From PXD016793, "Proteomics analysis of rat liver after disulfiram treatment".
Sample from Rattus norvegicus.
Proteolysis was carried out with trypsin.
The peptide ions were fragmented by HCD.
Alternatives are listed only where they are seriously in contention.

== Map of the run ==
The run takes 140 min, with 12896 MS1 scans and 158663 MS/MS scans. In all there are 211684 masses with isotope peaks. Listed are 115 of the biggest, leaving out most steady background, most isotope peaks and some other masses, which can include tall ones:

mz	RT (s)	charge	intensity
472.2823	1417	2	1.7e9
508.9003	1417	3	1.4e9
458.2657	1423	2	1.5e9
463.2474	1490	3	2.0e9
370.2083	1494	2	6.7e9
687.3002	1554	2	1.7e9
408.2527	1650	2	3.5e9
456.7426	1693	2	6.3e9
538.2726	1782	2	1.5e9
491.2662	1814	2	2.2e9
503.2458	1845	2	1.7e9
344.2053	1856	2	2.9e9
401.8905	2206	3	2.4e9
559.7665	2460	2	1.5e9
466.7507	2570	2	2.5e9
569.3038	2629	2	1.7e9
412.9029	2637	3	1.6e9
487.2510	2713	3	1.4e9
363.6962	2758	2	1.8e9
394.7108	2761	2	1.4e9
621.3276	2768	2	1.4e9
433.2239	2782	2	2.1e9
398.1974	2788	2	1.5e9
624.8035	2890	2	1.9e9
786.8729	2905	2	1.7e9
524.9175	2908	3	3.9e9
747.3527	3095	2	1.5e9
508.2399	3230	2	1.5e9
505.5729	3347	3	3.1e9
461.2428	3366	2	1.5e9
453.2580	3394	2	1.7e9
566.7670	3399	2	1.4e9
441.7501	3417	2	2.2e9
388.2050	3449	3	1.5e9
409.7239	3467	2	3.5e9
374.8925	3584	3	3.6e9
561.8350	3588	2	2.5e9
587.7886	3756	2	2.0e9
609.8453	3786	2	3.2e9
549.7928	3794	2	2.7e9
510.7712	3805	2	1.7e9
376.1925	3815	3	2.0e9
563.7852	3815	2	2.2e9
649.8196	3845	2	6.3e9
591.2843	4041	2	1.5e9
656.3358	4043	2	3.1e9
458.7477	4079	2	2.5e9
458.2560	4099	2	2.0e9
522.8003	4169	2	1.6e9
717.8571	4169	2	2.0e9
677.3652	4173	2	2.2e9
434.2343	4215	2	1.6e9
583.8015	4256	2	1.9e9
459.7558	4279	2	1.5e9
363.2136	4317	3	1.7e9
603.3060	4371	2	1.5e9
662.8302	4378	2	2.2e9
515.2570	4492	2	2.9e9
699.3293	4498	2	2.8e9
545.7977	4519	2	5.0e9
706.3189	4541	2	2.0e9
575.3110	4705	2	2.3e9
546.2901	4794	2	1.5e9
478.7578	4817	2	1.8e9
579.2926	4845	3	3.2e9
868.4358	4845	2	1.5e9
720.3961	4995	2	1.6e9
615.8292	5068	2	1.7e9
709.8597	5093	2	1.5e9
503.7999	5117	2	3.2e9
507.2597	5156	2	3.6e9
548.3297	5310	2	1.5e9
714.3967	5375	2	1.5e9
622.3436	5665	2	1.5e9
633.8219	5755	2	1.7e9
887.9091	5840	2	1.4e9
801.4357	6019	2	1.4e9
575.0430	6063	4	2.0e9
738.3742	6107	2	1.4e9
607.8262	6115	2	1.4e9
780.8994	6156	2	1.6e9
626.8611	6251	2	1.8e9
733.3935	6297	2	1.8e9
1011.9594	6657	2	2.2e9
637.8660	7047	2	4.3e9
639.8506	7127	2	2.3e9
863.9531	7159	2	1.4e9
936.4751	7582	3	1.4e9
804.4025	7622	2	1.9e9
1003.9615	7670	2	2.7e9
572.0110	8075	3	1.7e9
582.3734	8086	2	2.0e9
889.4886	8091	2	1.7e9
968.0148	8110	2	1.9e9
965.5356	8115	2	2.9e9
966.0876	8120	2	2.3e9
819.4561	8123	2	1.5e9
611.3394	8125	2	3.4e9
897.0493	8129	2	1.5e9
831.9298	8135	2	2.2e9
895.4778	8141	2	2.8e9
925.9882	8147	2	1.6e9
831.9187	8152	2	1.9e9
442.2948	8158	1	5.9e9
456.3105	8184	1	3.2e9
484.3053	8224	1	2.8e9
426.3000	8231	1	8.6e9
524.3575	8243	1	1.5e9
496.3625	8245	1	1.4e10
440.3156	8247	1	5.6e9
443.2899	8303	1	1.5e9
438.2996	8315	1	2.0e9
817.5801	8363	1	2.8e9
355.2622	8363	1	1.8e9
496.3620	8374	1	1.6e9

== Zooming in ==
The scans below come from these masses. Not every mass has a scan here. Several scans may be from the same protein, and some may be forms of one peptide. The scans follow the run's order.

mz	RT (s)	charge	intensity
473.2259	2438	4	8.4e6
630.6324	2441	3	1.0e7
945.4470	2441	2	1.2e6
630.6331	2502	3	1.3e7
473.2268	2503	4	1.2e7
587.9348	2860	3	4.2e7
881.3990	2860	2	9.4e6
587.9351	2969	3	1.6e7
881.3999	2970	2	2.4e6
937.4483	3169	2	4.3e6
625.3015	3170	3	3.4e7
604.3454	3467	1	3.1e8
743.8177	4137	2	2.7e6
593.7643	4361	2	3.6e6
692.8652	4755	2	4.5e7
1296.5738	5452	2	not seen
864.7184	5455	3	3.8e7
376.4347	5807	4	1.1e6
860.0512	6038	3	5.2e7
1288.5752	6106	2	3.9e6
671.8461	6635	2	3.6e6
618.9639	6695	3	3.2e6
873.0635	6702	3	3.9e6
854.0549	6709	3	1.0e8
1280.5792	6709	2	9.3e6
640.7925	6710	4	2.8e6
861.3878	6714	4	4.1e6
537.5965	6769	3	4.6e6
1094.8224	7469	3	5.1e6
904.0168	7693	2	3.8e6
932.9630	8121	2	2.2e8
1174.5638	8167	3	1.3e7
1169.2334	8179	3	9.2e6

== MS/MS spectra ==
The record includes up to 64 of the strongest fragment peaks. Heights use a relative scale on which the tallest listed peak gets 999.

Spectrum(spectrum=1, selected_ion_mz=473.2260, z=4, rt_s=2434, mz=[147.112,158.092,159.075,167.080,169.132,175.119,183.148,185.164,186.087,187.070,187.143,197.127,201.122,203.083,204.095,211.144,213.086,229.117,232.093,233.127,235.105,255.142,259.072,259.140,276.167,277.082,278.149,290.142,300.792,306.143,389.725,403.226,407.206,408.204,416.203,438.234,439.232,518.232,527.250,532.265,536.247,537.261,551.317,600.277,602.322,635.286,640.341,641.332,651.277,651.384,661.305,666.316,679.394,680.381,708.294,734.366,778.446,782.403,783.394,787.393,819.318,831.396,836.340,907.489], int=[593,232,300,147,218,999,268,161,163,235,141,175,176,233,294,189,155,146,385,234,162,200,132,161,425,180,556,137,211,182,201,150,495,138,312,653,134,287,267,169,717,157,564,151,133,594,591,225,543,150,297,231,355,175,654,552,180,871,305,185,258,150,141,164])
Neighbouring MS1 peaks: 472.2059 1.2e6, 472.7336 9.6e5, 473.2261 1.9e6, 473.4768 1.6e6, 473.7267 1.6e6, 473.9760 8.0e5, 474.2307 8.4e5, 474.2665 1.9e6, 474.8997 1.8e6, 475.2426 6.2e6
Best hit: KIHGGSVVEM(+15.99)QGDEMTR [almost certain]
Interpreted peaks:
mz,ion
158.092,y1-NH3+
175.119,y1+
259.140,y2-NH3+
276.167,y2+
389.725,b8++
407.206,y3+
518.232,y4-H2O+
536.247,y4+
651.277,y5+
679.394,b7+
708.294,y6+
778.446,b8+
819.318,y7-NH3+
907.489,b9+

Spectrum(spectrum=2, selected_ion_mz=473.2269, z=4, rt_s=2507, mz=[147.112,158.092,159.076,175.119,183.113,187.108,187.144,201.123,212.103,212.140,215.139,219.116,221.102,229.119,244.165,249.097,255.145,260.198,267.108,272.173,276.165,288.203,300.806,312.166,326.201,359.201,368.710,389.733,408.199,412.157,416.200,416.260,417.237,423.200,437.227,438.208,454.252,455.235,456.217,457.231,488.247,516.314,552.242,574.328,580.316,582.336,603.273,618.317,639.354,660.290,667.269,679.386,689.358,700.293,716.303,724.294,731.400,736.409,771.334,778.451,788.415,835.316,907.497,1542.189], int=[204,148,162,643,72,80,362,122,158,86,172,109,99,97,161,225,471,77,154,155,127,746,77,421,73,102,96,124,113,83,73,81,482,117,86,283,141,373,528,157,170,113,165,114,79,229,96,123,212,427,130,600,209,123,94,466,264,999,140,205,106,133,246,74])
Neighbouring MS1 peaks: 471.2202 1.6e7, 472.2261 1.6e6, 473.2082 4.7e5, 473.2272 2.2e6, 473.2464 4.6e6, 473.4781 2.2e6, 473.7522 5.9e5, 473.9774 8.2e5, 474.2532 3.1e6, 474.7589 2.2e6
The same precursor as scan 1. A modification may sit on another residue here, which would move the fragments between the two sites. Shared peaks include scan 1's b7+, b8+, b8++, b9+, y1+ and y2+.
Best hit: KIHGGSVVEMQGDEM(+15.99)TR [almost certain]
Interpreted peaks:
mz,ion
158.092,y1-NH3+
175.119,y1+
212.103,y3++
276.165,y2+
359.201,y3-CH4SO+
389.733,b8++
423.200,y3+
454.252,b9++
488.247,y4-CH4SO+
552.242,y4+
580.316,b6+
603.273,y5-CH4SO+
660.290,y6-CH4SO+
667.269,y5+
679.386,b7+
724.294,y6+
778.451,b8+
835.316,y7-NH3+
907.497,b9+

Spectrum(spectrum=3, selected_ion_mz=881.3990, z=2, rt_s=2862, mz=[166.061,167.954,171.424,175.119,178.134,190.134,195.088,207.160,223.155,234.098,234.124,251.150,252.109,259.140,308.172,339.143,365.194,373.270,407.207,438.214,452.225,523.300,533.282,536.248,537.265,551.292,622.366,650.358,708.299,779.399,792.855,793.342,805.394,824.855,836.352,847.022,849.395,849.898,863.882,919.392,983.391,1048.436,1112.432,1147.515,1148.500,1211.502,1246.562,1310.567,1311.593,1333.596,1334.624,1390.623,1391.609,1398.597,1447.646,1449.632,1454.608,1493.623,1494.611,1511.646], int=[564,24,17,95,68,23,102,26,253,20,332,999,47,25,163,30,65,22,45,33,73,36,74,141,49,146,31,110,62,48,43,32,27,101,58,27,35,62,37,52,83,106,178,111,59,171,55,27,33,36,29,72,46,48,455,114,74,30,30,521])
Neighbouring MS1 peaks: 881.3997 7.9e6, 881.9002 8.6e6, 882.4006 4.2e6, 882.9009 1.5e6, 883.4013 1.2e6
Compared with scan 1, the neutral mass is about 128.09 Da lighter. The peaks in common include that scan's y1+, y3+, y4+ and y6+. Moved by the same mass: that scan's b7+ to 551.292 (b6+ here), b8+ to 650.358 (b7+ here), b9+ to 779.399 (b8+ here).
Best hit: IHGGSVVEM(+15.99)QGDEMTR [almost certain]
Interpreted peaks:
mz,ion
175.119,y1+
195.088,int(HG)
223.155,a2+
251.150,b2+
252.109,int(HGG)
259.140,y2-NH3+
308.172,b3+
339.143,int(HGGS)
365.194,b4+
407.207,y3+
452.225,b5+
523.300,a6+
533.282,b6-H2O+
536.248,y4+
551.292,b6+
622.366,a7+
650.358,b7+
708.299,y6+
779.399,b8+
792.855,y15-CH4SO++
824.855,y15++
836.352,y7+
849.395,precursor-CH4SO++
849.898,precursor-CH4SO++ iso1
919.392,y8-CH4SO+
983.391,y8+
1048.436,y9-CH4SO+
1112.432,y9+
1211.502,y10+
1310.567,y11+
1333.596,y12-CH4SO+
1390.623,y13-CH4SO+
1447.646,y14-CH4SO+
1454.608,y13+
1493.623,y14-H2O+
1494.611,y14-NH3+
1511.646,y14+

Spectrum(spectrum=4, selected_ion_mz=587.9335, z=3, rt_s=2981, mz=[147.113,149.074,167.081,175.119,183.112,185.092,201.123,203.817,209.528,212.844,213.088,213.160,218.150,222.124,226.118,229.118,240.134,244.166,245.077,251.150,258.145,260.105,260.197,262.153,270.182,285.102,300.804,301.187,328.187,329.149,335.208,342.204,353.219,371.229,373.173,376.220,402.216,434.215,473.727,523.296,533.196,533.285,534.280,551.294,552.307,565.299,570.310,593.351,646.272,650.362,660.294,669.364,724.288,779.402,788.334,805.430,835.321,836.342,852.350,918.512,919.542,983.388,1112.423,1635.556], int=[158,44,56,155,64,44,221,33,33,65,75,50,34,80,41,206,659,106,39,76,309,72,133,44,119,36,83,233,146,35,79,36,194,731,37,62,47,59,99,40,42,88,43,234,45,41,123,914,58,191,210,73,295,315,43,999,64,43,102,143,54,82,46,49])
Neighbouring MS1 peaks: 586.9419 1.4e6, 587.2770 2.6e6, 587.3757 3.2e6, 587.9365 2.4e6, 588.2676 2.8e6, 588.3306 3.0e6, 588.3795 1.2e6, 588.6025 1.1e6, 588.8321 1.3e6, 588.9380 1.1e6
The same neutral mass as scan 3, at another charge, but 2 min later. A modification may sit on another residue here, which would move the fragments between the two sites. Shared peaks include scan 3's b2+, b6+, b7+, b8+, y1+, y8+ and y9+.
Best hit: IHGGSVVEMQGDEM(+15.99)TR [highly likely]
Interpreted peaks:
mz,ion
175.119,y1+
251.150,b2+
434.215,b5-H2O+
523.296,a6+
533.285,b6-H2O+
551.294,b6+
650.362,b7+
660.294,y6-CH4SO+
724.288,y6+
779.402,b8+
835.321,y7-NH3+
852.350,y7+
983.388,y8+
1112.423,y9+

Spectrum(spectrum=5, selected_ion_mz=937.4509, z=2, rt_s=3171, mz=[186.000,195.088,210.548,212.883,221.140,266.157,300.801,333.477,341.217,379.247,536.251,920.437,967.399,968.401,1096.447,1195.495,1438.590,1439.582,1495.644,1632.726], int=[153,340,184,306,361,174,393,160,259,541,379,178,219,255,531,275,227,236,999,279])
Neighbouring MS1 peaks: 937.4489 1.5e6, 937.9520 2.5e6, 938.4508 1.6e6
Best hit: KIHGGSVVEMQGDEMTR [highly likely]
Interpreted peaks:
mz,ion
195.088,int(HG)
379.247,b3+
536.251,y4+
967.399,y8+
968.401,y8+ iso1
1096.447,y9+
1195.495,y10+
1495.644,y14+
1632.726,y15+

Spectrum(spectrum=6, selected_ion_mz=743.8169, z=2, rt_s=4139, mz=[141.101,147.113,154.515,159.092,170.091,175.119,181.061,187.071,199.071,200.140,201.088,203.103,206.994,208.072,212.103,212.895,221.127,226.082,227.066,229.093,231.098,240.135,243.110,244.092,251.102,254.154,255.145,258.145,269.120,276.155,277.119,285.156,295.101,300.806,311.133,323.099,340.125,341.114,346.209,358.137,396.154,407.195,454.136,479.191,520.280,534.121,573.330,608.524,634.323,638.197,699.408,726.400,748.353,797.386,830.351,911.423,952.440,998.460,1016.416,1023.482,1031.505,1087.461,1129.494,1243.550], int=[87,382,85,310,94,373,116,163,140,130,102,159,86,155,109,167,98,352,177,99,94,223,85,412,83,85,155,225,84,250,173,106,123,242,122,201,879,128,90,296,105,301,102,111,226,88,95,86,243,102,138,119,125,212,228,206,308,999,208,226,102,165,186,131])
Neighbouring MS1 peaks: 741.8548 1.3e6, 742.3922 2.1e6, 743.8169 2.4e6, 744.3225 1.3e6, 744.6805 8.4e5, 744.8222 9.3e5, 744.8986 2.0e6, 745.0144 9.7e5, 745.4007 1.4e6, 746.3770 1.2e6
Best hit: ENNMSNYNLMEK [almost certain]
Interpreted peaks:
mz,ion
147.113,y1+
226.082,b2-H2O+
227.066,b2-NH3+
229.093,int(NN)
244.092,b2+
258.145,y2-H2O+
276.155,y2+
340.125,b3-H2O+
358.137,b3+
407.195,y3+
479.191,int(SNYN)
520.280,y4+
634.323,y5+
797.386,y6+
911.423,y7+
998.460,y8+
1129.494,y9+
1243.550,y10+

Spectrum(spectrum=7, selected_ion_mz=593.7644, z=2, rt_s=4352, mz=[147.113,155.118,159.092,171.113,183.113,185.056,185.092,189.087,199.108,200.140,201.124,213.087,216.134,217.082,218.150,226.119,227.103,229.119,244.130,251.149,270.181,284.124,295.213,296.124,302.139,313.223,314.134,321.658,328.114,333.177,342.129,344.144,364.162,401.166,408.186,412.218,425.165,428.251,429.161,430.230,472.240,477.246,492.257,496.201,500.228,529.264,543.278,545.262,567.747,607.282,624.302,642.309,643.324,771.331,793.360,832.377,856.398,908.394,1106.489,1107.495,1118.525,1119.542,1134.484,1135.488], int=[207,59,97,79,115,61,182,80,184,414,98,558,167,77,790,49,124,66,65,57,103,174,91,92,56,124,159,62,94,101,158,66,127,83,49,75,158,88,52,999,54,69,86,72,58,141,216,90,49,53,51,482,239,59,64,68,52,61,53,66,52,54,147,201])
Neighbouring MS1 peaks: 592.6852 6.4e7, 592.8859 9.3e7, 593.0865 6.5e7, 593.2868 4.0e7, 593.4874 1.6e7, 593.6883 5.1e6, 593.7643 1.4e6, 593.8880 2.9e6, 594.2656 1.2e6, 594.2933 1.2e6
Best hit: unknown

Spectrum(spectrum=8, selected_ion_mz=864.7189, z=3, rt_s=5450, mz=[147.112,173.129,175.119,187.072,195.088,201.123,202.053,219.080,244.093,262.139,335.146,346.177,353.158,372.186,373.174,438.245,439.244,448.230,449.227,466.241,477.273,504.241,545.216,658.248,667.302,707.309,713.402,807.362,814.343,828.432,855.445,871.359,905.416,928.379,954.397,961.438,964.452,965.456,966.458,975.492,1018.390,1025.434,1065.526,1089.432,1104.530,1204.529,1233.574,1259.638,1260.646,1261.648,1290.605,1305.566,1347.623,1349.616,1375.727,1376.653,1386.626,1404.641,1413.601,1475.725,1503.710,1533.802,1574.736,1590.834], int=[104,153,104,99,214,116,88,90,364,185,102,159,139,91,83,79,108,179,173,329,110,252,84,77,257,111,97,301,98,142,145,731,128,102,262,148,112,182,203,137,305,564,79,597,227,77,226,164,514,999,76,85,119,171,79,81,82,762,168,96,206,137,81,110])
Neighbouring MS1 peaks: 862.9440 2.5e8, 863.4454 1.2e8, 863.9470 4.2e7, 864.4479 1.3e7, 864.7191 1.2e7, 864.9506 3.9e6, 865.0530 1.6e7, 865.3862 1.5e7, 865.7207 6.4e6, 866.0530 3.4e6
Best hit: VTYLVHDFEEGGGVAM(+15.99)GM(+15.99)YNQDK [almost certain]
Interpreted peaks:
mz,ion
147.112,y1+
173.129,a2+
187.072,int(EG)
201.123,b2+
219.080,int(AM(+15.99))
244.093,int(QD)
262.139,y2+
346.177,b3-H2O+
372.186,y3-H2O+
373.174,y3-NH3+
477.273,b4+
504.241,y4+
545.216,y9++
667.302,y5+
713.402,b6+
807.362,y7-CH4SO+
814.343,y6+
828.432,b7+
871.359,y7+
954.397,y8-CH4SO+
975.492,b8+
1018.390,y8+
1025.434,y9-CH4SO+
1089.432,y9+
1104.530,b9+
1233.574,b10+
1290.605,b11+
1347.623,b12+
1376.653,a13+
1386.626,b13-H2O+
1404.641,b13+
1503.710,b14+
1574.736,b15+

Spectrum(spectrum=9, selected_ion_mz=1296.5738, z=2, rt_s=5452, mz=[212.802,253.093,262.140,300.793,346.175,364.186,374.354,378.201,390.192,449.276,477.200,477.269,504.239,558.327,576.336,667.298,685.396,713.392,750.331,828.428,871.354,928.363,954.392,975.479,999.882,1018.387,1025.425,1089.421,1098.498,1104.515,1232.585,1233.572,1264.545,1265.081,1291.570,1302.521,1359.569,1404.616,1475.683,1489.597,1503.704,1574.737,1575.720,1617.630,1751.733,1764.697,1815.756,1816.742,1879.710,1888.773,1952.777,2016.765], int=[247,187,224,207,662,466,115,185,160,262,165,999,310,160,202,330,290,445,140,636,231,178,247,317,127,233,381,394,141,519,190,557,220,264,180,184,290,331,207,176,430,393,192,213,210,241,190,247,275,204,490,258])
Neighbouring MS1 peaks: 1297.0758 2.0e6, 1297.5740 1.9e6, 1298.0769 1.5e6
Same neutral mass as scan 8, at another charge and at about the same time. The peaks in common include scan 8's b14+, b15+, y2+, y4+, y5+, y7+, y8+ and y9+.
Best hit: VTYLVHDFEEGGGVAM(+15.99)GM(+15.99)YNQDK [almost certain]
Interpreted peaks:
mz,ion
253.093,int(HD)
262.140,y2+
346.175,b3-H2O+
364.186,b3+
378.201,int(TYL)
390.192,y3+
477.269,b4+
504.239,y4+
558.327,b5-H2O+
576.336,b5+
667.298,y5+
685.396,a6+
713.392,b6+
750.331,y6-CH4SO+
828.428,b7+
871.354,y7+
954.392,b18-H2O++
975.479,b8+
999.882,y18-H2O++
1018.387,y8+
1025.425,y9-CH4SO+
1089.421,y9+
1104.515,b9+
1233.572,b10+
1302.521,y12+
1359.569,y13+
1404.616,b13+
1503.704,b14+
1574.737,b15+
1617.630,y15+
1764.697,y16+
1879.710,y17+
1952.777,y18-CH4SO+
2016.765,y18+

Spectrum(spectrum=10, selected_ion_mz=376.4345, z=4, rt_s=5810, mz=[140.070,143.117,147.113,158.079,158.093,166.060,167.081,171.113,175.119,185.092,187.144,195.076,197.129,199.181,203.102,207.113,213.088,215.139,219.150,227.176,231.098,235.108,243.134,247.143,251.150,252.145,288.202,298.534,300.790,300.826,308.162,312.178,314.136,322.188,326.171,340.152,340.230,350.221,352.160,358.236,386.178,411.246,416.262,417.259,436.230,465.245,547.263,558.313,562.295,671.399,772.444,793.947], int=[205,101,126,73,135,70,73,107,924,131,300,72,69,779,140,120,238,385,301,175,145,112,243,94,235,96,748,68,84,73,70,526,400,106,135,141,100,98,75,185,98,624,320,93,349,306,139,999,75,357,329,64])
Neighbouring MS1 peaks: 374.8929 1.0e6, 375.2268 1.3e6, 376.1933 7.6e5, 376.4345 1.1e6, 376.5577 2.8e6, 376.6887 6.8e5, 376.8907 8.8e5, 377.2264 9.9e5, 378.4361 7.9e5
Best hit: not identified

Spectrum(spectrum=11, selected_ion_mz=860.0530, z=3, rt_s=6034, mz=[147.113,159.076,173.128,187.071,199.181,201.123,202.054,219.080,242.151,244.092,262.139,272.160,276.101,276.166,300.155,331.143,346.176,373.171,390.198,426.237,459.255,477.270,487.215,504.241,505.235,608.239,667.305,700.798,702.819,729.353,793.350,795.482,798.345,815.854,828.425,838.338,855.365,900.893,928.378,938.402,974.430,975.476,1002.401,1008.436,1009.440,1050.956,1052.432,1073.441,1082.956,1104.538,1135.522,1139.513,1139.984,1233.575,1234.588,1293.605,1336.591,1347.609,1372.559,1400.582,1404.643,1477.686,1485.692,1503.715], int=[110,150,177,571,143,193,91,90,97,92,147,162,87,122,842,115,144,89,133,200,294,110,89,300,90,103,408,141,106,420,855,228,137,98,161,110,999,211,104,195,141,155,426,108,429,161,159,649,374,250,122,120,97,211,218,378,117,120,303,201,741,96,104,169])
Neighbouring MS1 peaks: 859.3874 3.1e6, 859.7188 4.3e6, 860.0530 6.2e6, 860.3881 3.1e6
Best hit: VTYLVHDFEEGGGVAM(+15.99)GMYNQDK at M+2 [almost certain]
Interpreted peaks:
mz,ion
147.113,y1+
159.076,int(EG-CO)
173.128,a2+
187.071,int(EG)
201.123,b2+
219.080,int(AM(+15.99))
244.092,int(QD)
262.139,y2+
276.101,int(AM(+15.99)G)
346.176,b3-H2O+
373.171,y3-NH3+
390.198,y3+
459.255,b4-H2O+
477.270,b4+
487.215,y4-NH3+
504.241,y4+
667.305,y5+
702.819,b13++
798.345,y6+
828.425,b7+
838.338,y7-NH3+
855.365,y7+
938.402,y8-CH4SO+
1002.401,y8+
1009.440,y9-CH4SO+
1073.441,y9+
1104.538,b9+
1233.575,b10+
1234.588,b10+ iso1
1347.609,b12+
1404.643,b13+
1485.692,b14-H2O+
1503.715,b14+

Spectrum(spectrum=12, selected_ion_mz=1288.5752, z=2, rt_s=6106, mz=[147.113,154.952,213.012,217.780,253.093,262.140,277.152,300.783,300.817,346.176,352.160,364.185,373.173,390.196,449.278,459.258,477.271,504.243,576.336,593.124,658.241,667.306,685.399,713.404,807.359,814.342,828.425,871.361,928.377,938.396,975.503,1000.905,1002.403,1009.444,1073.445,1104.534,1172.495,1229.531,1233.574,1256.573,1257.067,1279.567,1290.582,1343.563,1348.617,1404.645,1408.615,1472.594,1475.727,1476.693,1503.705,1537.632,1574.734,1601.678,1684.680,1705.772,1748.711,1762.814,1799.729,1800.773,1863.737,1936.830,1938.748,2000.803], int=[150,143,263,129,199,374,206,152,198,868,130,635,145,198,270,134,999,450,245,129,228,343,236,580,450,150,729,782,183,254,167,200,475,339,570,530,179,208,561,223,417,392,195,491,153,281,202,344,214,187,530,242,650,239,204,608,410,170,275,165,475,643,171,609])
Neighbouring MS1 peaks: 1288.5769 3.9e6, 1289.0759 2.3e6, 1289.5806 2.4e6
Compared with scan 9, the neutral mass is about 16.00 Da lighter. The peaks in common include scan 9's b13+, b14+, b15+, y2+, y3+, y4+, y5+ and y7+. Shifted by that mass: scan 9's y8+ to 1002.403, y9+ to 1073.445, y13+ to 1343.563, y16+ to 1748.711, y17+ to 1863.737.
Best hit: VTYLVHDFEEGGGVAMGM(+15.99)YNQDK [almost certain]
Interpreted peaks:
mz,ion
147.113,y1+
253.093,int(HD)
262.140,y2+
277.152,int(YL)
346.176,b3-H2O+
352.160,int(VHD)
364.185,b3+
373.173,y3-NH3+
390.196,y3+
449.278,a4+
459.258,b4-H2O+
477.271,b4+
504.243,y4+
576.336,b5+
667.306,y5+
685.399,a6+
713.404,b6+
807.359,y7-CH4SO+
814.342,y6+
828.425,b7+
871.361,y7+
975.503,b8+
1000.905,y18++
1002.403,y8+
1009.444,y9-CH4SO+
1073.445,y9+
1104.534,b9+
1172.495,y10+
1229.531,y11+
1233.574,b10+
1256.573,precursor-CH4SO++
1257.067,precursor-CH4SO++ iso1
1279.567,precursor-H2O++
1290.582,b11+
1343.563,y13+
1404.645,b13+
1408.615,y14-CH4SO+
1472.594,y14+
1503.705,b14+
1574.734,b15+
1601.678,y15+
1705.772,b16+
1748.711,y16+
1762.814,b17+
1863.737,y17+
2000.803,y18+

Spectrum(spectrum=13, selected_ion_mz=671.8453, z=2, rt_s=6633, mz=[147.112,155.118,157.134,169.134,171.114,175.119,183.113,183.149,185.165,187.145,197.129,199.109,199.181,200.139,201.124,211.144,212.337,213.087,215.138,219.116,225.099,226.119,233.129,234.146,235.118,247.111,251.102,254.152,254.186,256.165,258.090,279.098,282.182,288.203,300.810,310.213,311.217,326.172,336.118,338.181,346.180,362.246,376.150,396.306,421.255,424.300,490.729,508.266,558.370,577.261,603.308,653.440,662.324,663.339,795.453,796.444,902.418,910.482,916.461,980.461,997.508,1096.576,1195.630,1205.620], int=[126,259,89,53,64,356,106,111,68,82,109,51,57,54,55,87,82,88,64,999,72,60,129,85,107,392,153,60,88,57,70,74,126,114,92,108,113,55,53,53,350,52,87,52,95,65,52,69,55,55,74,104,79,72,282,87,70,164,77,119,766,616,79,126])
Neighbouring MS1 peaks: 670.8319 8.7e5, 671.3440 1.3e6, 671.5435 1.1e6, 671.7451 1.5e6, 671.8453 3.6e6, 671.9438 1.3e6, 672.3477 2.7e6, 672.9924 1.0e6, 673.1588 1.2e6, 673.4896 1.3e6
Best hit: M(+15.99)VVSDFQVFVR [almost certain]
Interpreted peaks:
mz,ion
175.119,y1+
183.113,b2-CH4SO+
219.116,a2+
247.111,b2+
282.182,b3-CH4SO+
346.180,b3+
421.255,y3+
663.339,precursor-NH3++
795.453,y6+
910.482,y7+
997.508,y8+
1096.576,y9+

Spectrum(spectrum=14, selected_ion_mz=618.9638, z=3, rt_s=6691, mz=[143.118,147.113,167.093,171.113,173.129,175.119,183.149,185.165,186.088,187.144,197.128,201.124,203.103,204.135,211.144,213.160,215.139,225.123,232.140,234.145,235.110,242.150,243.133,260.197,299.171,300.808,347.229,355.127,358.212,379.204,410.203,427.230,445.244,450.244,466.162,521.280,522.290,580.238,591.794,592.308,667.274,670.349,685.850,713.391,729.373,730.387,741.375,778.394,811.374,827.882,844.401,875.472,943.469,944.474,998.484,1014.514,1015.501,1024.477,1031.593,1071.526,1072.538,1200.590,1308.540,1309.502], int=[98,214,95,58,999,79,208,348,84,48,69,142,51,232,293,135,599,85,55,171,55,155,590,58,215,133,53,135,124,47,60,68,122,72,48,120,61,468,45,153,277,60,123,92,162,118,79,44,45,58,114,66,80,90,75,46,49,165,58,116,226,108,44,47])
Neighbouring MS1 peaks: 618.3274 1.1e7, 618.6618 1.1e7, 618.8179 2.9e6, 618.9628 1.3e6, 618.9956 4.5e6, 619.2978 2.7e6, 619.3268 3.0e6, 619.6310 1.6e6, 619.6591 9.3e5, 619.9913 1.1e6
Best hit: SIEDFAH(+57.02)SSFQMALSK [less likely]
Interpreted peaks:
mz,ion
147.113,y1+
173.129,a2+
201.124,b2+
234.145,y2+
347.229,y3+
811.374,b14++
827.882,y14++
998.484,y9+

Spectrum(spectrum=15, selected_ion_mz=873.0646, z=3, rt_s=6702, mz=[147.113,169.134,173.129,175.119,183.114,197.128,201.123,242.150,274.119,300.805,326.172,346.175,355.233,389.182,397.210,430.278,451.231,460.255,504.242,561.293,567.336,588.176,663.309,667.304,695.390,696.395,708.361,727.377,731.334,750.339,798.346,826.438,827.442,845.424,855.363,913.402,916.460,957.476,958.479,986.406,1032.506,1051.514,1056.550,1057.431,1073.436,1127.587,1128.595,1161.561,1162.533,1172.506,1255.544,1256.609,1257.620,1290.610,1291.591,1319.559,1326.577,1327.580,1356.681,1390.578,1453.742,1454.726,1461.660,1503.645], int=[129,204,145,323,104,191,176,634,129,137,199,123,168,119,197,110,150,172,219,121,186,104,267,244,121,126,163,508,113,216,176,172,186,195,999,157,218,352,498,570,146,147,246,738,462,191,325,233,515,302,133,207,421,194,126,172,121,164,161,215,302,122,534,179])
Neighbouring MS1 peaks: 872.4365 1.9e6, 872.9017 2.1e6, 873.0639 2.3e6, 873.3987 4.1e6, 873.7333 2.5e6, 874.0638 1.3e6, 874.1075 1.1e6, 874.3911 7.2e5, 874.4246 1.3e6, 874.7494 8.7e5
Against scan 8, this peptide measures about 25.04 Da heavier. Shared peaks include that scan's b2+, y1+, y4+ and y5+.
Best hit: VTYLVH(+57.02)DFEEGGGVAMGMYNQDK [more likely than not]
Interpreted peaks:
mz,ion
147.113,y1+
173.129,a2+
183.114,b2-H2O+
201.123,b2+
346.175,b3-H2O+
504.242,y4+
667.304,y5+
731.334,b13++
798.346,y6+
855.363,y7+
986.406,y8+
1032.506,b8+
1057.431,y9+
1161.561,b9+
1290.610,b10+
1327.580,y13+
1461.660,b13+

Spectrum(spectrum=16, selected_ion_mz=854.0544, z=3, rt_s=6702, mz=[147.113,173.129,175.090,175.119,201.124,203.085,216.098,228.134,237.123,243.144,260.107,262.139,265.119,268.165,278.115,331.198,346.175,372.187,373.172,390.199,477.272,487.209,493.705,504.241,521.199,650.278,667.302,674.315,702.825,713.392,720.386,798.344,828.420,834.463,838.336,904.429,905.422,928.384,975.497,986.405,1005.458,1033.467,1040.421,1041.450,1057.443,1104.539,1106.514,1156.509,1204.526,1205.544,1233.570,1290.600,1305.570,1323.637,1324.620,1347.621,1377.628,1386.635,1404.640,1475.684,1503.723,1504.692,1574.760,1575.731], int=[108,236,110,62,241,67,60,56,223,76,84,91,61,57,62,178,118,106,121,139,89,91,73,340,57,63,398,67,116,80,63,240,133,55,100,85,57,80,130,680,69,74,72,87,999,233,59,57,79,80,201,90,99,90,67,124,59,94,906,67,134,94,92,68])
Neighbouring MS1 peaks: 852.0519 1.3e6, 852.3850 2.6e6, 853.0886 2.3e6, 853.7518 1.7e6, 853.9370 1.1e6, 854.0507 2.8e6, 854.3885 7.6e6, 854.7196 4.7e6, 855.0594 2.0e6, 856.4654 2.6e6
Compared with scan 12, this peptide measures about 15.99 Da lighter. Shared peaks include scan 12's b13+, b14+, b15+, y1+, y2+, y3+, y4+ and y5+. Moved by the same mass: scan 12's y6+ to 798.344, y8+ to 986.405, y9+ to 1057.443, y10+ to 1156.509.
Best hit: VTYLVHDFEEGGGVAMGMYNQDK [almost certain]
Interpreted peaks:
mz,ion
147.113,y1+
173.129,a2+
175.090,int(AM-CO)
201.124,b2+
203.085,int(AM)
228.134,int(GVA)
237.123,int(TY-CO)
260.107,int(AMG)
262.139,y2+
265.119,int(TY)
278.115,int(YN)
346.175,b3-H2O+
372.187,y3-H2O+
373.172,y3-NH3+
390.199,y3+
477.272,b4+
487.209,y4-NH3+
493.705,y8++
504.241,y4+
521.199,int(YNQD)
650.278,y5-NH3+
667.302,y5+
674.315,b12++
702.825,b13++
713.392,b6+
798.344,y6+
828.420,b7+
838.336,y7-NH3+
975.497,b8+
986.405,y8+
1040.421,y9-NH3+
1057.443,y9+
1104.539,b9+
1156.509,y10+
1233.570,b10+
1290.600,b11+
1347.621,b12+
1386.635,b13-H2O+
1404.640,b13+
1503.723,b14+
1574.760,b15+

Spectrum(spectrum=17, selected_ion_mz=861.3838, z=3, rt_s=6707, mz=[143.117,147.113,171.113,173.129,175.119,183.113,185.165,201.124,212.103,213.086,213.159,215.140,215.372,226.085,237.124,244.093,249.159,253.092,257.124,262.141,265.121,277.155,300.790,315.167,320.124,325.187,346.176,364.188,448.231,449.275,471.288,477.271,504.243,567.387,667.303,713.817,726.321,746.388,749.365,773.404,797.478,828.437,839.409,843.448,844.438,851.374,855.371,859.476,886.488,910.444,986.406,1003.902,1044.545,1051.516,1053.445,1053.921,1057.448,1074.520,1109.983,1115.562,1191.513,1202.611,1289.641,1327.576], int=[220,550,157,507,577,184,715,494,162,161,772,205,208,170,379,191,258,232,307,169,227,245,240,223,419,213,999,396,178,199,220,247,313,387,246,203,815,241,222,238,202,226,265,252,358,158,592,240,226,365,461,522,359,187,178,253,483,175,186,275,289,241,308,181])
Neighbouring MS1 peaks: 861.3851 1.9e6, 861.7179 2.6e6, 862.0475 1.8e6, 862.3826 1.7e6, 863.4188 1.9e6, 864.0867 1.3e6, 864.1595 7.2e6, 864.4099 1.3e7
Relative to scan 16, this peptide measures about 21.99 Da heavier. Recurring here: that scan's b4+, b7+, y1+, y2+, y4+, y5+, y8+ and y9+. Shifted by that mass, divided by the ion's charge: that scan's b13++ to 713.817.
Best hit: VTYLVHDFEEGGGVAMGMYNQDK with a sodium ion in place of a proton (+21.982 Da) (unlocalised) [highly likely]
Interpreted peaks:
mz,ion
147.113,y1+
173.129,a2+
183.113,b2-H2O+
201.124,b2+
226.085,int(EGG-H2O)
244.093,int(EGG)
262.141,y2+
346.176,b3-H2O+
364.188,b3+
449.275,a4+
477.271,b4+
504.243,y4+
667.303,y5+
713.817,b13++
828.437,b7+
855.371,y7+
986.406,y8+
1003.902,y18++
1053.445,y19++
1057.448,y9+
1109.983,y20++
1191.513,y21++
1327.576,y13+

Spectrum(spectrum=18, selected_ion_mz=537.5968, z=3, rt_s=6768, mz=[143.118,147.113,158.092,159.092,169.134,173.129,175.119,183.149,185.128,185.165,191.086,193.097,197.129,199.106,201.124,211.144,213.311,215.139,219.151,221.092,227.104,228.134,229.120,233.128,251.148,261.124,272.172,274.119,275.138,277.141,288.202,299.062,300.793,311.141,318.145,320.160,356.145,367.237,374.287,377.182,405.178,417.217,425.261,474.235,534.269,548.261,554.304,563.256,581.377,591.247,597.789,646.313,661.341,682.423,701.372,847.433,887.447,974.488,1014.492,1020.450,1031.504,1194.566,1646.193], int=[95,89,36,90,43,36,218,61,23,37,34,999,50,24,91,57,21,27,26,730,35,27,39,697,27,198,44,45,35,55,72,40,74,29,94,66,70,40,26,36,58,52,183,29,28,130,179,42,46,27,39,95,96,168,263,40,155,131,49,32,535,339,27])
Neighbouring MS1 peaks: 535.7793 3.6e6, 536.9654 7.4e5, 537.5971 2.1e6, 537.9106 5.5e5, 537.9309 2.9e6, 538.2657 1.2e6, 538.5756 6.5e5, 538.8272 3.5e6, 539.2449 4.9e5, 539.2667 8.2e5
Best hit: GYVPYGSWFEHIR [almost certain]
Interpreted peaks:
mz,ion
158.092,y1-NH3+
159.092,imm. W
169.134,int(VP-CO)
175.119,y1+
193.097,a2+
197.129,int(VP)
221.092,b2+
233.128,int(PY-CO)
251.148,int(HI)
261.124,int(PY)
274.119,int(SW)
288.202,y2+
318.145,int(PYG)
320.160,b3+
405.178,int(PYGS)
417.217,b4+
425.261,y3+
554.304,y4+
597.789,y9++
646.313,y10++
701.372,y5+
887.447,y6+
974.488,y7+
1031.504,y8+
1194.566,y9+

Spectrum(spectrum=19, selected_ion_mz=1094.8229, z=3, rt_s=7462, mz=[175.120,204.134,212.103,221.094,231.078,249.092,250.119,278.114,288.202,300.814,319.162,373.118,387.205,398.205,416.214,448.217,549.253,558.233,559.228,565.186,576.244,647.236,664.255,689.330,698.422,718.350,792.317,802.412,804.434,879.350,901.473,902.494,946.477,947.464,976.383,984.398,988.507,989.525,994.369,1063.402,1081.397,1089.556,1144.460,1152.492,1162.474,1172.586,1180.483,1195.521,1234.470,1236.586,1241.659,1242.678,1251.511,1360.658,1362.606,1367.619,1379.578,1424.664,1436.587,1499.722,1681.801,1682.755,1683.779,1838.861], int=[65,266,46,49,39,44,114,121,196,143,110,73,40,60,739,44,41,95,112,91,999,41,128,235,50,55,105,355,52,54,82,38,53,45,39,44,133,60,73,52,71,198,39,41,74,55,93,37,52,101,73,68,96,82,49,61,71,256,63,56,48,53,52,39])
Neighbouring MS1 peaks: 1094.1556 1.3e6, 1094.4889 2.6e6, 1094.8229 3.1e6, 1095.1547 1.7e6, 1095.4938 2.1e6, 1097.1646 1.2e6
Best hit: NYDGDVQSDSVAQGYGSLGMM(+15.99)TSVLIC(+57.02)PDGK at M+2 [highly likely]; else NYDGDVQSDSVAQGYGSLGM(+15.99)MTSVLIC(+57.02)PDGK at M+2 [less likely]
Interpreted peaks (best match):
mz,ion
204.134,y2+
221.094,int(M(+15.99)T-CO)
231.078,int(M(+15.99)T-H2O)
249.092,int(M(+15.99)T)
250.119,a2+
278.114,b2+
319.162,y3+
373.118,int(C(+57.02)PD)
387.205,int(LIC(+57.02))
398.205,y4-H2O+
416.214,y4+
558.233,y5-H2O+
559.228,y5-NH3+
565.186,b5+
576.244,y5+
647.236,b6-NH3+
664.255,b6+
689.330,y6+
792.317,b7+
802.412,y7+
879.350,b8+
901.473,y8+
976.383,b9-H2O+
988.507,y9+
994.369,b9+
1063.402,b10-H2O+
1081.397,b10+
1089.556,y10+
1162.474,b11-H2O+
1180.483,b11+
1234.470,b12-NH3+
1236.586,y11+
1251.511,b12+
1360.658,y13-CH4SO+
1367.619,y12+
1379.578,b13+
1424.664,y13+
1436.587,b14+
1681.801,y16+

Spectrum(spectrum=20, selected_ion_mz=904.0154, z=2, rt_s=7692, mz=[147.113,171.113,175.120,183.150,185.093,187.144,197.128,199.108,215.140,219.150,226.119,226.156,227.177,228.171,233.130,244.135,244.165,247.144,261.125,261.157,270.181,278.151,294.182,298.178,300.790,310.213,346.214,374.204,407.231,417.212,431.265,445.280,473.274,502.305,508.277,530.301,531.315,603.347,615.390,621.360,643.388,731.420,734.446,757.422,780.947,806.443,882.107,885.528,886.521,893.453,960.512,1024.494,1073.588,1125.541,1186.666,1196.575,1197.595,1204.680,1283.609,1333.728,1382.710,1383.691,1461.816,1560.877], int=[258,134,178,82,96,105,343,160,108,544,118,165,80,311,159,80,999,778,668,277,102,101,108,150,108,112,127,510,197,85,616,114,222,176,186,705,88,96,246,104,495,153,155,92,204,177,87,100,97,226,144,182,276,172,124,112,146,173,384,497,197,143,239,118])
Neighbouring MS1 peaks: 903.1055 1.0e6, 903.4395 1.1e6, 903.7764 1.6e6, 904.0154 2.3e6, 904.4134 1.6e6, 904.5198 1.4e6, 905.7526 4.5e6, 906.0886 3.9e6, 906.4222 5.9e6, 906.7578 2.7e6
Best hit: FVVKEEDLILLTYPK [highly likely]; else FVVKEEDLIILTYPK [less likely]
Interpreted peaks (best match):
mz,ion
147.113,y1+
219.150,a2+
226.156,y2-H2O+
244.165,y2+
247.144,b2+
346.214,b3+
407.231,y3+
508.277,y4+
603.347,b5+
621.360,y5+
731.420,y12++
734.446,y6+
780.947,y13++
960.512,b8+
1073.588,b9+
1186.666,b10+
1204.680,y10+
1333.728,y11+
1461.816,y12+
1560.877,y13+

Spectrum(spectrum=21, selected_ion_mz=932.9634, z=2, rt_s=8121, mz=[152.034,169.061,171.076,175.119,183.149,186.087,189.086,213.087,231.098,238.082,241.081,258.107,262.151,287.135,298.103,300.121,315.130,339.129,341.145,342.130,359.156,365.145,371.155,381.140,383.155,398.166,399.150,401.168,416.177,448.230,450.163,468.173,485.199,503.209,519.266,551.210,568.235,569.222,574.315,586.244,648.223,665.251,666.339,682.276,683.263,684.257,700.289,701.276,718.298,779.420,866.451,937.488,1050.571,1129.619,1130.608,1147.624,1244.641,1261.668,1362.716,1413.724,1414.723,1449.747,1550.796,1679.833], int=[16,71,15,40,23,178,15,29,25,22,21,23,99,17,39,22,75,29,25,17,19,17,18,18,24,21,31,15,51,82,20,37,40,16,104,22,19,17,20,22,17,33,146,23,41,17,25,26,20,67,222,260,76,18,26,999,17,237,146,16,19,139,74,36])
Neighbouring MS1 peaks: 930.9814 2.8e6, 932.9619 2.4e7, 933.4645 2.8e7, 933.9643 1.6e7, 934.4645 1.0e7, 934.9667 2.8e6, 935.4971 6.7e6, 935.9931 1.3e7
Best hit: GQETSTNPIASIFAWSR [almost certain]
Interpreted peaks:
mz,ion
169.061,b2-NH3+
171.076,int(TS-H2O)
175.119,y1+
186.087,b2+
189.086,int(TS)
213.087,int(ET-H2O)
231.098,int(ET)
258.107,int(QE)
262.151,y2+
287.135,a3+
298.103,b3-NH3+
315.130,b3+
341.145,int(QET-H2O)
359.156,int(QET)
398.166,b4-H2O+
399.150,b4-NH3+
416.177,b4+
448.230,y3+
485.199,b5-H2O+
503.209,b5+
519.266,y4+
574.315,y10++
586.244,b6-H2O+
666.339,y5+
700.289,b7-H2O+
701.276,b7-NH3+
718.298,b7+
779.420,y6+
866.451,y7+
937.488,y8+
1050.571,y9+
1129.619,y10-H2O+
1130.608,y10-NH3+
1147.624,y10+
1244.641,y11-NH3+
1261.668,y11+
1362.716,y12+
1449.747,y13+
1550.796,y14+
1679.833,y15+

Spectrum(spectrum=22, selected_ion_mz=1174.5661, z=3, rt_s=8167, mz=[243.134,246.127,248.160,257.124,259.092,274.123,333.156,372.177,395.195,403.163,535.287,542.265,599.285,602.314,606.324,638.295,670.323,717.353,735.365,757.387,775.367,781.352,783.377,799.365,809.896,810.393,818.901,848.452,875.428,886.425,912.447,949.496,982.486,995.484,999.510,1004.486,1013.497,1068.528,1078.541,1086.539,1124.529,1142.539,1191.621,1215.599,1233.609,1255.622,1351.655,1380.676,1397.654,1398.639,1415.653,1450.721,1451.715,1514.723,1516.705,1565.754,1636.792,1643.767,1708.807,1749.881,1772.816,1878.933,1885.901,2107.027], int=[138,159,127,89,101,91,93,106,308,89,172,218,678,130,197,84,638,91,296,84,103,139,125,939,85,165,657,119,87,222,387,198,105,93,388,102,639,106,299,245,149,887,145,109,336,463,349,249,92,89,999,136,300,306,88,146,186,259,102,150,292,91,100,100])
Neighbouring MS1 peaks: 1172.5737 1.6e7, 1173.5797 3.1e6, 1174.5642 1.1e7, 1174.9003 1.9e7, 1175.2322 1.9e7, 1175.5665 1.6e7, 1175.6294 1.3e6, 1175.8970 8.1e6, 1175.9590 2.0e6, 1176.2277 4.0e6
Best hit: AKLDNNTELSFFANALEEVC(+57.02)IETIEAGFM(+15.99)TK [almost certain]
Interpreted peaks:
mz,ion
243.134,int(EL)
246.127,int(C(+57.02)I-CO)
248.160,y2+
257.124,int(ANA)
259.092,int(EE)
274.123,int(C(+57.02)I)
333.156,int(FAN)
372.177,int(LEE)
395.195,y3+
403.163,int(C(+57.02)IE)
535.287,y5-CH4SO+
542.265,y4+
599.285,y5+
606.324,y6-CH4SO+
670.323,y6+
717.353,b13-H2O++
735.365,y7-CH4SO+
757.387,b7+
781.352,y7-H2O+
783.377,b14++
799.365,y7+
809.896,b15-H2O++
810.393,b15-NH3++
818.901,b15++
848.452,y8-CH4SO+
886.425,b8+
912.447,y8+
949.496,y9-CH4SO+
982.486,b9-NH3+
995.484,y9-H2O+
999.510,b9+
1004.486,b18++
1013.497,y9+
1068.528,b10-H2O+
1078.541,y10-CH4SO+
1086.539,b10+
1124.529,y10-H2O+
1142.539,y10+
1191.621,y11-CH4SO+
1215.599,b11-H2O+
1233.609,b11+
1255.622,y11+
1351.655,y12-CH4SO+
1380.676,b12+
1397.654,y12-H2O+
1398.639,y12-NH3+
1415.653,y12+
1450.721,y13-CH4SO+
1451.715,b13+
1514.723,y13+
1565.754,b14+
1636.792,b15+
1643.767,y14+
1708.807,y15-CH4SO+
1749.881,b16+
1772.816,y15+
1878.933,b17+
1885.901,y16+
2107.027,b19+

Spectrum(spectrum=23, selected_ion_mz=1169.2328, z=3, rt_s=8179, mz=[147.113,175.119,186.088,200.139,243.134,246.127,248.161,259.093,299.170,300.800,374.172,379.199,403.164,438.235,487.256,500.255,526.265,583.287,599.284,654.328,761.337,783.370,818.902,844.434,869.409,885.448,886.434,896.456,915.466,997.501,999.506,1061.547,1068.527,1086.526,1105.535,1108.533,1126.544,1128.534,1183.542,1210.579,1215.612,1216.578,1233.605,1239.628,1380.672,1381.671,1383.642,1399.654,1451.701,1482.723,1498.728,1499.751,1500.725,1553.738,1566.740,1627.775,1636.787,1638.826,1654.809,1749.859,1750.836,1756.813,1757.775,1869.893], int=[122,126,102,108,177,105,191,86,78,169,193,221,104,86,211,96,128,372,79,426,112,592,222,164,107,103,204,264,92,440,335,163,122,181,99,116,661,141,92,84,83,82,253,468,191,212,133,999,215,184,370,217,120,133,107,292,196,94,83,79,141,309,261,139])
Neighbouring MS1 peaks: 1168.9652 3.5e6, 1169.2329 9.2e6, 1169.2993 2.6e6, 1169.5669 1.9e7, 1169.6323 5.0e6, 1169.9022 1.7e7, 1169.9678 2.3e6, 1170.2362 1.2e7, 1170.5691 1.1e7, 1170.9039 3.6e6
Against scan 22, the neutral mass is about 16.00 Da lighter. Shared peaks include that scan's b10+, b11+, b12+, b13+, b15+, b15++, b16+ and y2+. Moved by the same mass: scan 22's y3+ to 379.199, y4+ to 526.265, y5+ to 583.287, y6+ to 654.328, y7+ to 783.370.
Best hit: AKLDNNTELSFFANALEEVC(+57.02)IETIEAGFMTK [almost certain]
Interpreted peaks:
mz,ion
147.113,y1+
186.088,int(AN)
200.139,b2+
243.134,int(EL)
248.161,y2+
259.093,int(EE)
299.170,int(NAL)
379.199,y3+
403.164,int(C(+57.02)IE)
500.255,b9++
526.265,y4+
583.287,y5+
654.328,y6+
783.370,y7+
818.902,b15++
869.409,b8-NH3+
886.434,b8+
896.456,y8+
997.501,y9+
999.506,b9+
1068.527,b10-H2O+
1086.526,b10+
1108.533,y10-H2O+
1126.544,y10+
1128.534,y20-NH3++
1210.579,y21++
1215.612,b11-H2O+
1216.578,b11-NH3+
1233.605,b11+
1239.628,y11+
1380.672,b12+
1381.671,y12-H2O+
1399.654,y12+
1451.701,b13+
1482.723,y26++
1498.728,y13+
1627.775,y14+
1636.787,b15+
1749.859,b16+
1756.813,y15+
1869.893,y16+

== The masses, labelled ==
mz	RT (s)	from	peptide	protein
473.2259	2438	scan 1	KIHGGSVVEM(+15.99)QGDEMTR	Idh1
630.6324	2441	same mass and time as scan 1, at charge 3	KIHGGSVVEM(+15.99)QGDEMTR	Idh1
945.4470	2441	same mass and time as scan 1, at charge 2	KIHGGSVVEM(+15.99)QGDEMTR	Idh1
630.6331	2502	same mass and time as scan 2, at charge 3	KIHGGSVVEMQGDEM(+15.99)TR	Idh1
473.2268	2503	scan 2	KIHGGSVVEMQGDEM(+15.99)TR	Idh1
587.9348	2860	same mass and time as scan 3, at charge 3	IHGGSVVEM(+15.99)QGDEMTR	Idh1
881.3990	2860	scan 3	IHGGSVVEM(+15.99)QGDEMTR	Idh1
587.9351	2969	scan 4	IHGGSVVEMQGDEM(+15.99)TR	Idh1
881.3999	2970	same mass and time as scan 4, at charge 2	IHGGSVVEMQGDEM(+15.99)TR	Idh1
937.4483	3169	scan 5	KIHGGSVVEMQGDEMTR	Idh1
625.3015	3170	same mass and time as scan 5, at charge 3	KIHGGSVVEMQGDEMTR	Idh1
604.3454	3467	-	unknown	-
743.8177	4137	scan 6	ENNMSNYNLMEK	Sult2a6
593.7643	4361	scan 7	unknown	-
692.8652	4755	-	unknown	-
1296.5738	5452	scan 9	VTYLVHDFEEGGGVAM(+15.99)GM(+15.99)YNQDK	Idh1
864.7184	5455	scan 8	VTYLVHDFEEGGGVAM(+15.99)GM(+15.99)YNQDK	Idh1
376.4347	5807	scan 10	unknown	-
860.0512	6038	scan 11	VTYLVHDFEEGGGVAM(+15.99)GMYNQDK at M+2	Idh1
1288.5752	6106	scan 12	VTYLVHDFEEGGGVAMGM(+15.99)YNQDK	Idh1
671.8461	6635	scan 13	M(+15.99)VVSDFQVFVR	Mgll
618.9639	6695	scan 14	SIEDFAH(+57.02)SSFQMALSK (only a guess)	Idh1, if the peptide is right
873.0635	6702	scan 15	VTYLVH(+57.02)DFEEGGGVAMGMYNQDK (uncertain)	Idh1, if the peptide is right
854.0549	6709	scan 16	VTYLVHDFEEGGGVAMGMYNQDK	Idh1
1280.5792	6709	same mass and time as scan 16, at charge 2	VTYLVHDFEEGGGVAMGMYNQDK	Idh1
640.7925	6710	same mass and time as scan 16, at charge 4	VTYLVHDFEEGGGVAMGMYNQDK	Idh1
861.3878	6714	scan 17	VTYLVHDFEEGGGVAMGMYNQDK + a sodium ion in place of a proton (+21.982 Da) (site open)	Idh1
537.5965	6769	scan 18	GYVPYGSWFEHIR	Sult2a6
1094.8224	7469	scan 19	NYDGDVQSDSVAQGYGSLGMM(+15.99)TSVLIC(+57.02)PDGK at M+2 (site uncertain)	Idh1
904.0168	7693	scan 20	FVVKEEDLILLTYPK	Sult2a6
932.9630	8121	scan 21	GQETSTNPIASIFAWSR	Idh1
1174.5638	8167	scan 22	AKLDNNTELSFFANALEEVC(+57.02)IETIEAGFM(+15.99)TK	Idh1
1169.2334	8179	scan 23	AKLDNNTELSFFANALEEVC(+57.02)IETIEAGFMTK	Idh1

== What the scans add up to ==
- Scans 1, 2, 3, 4, 5, 8, 9, 11, 12, 16, 17, 19, 21, 22 and 23: 6 peptides of Isocitrate dehydrogenase [NADP] cytoplasmic (Idh1, P41562). These scans cover residues 4-20, 165-187, 271-301, 322-338 and 344-374 of its 414 residues. Scans 14 and 15 may belong here too.
- Scans 6, 18 and 20: 3 peptides of Sulfotransferase 2A6 (Sult2a6, P22789). These scans cover residues 29-43, 155-167 and 224-235 of its 284 residues.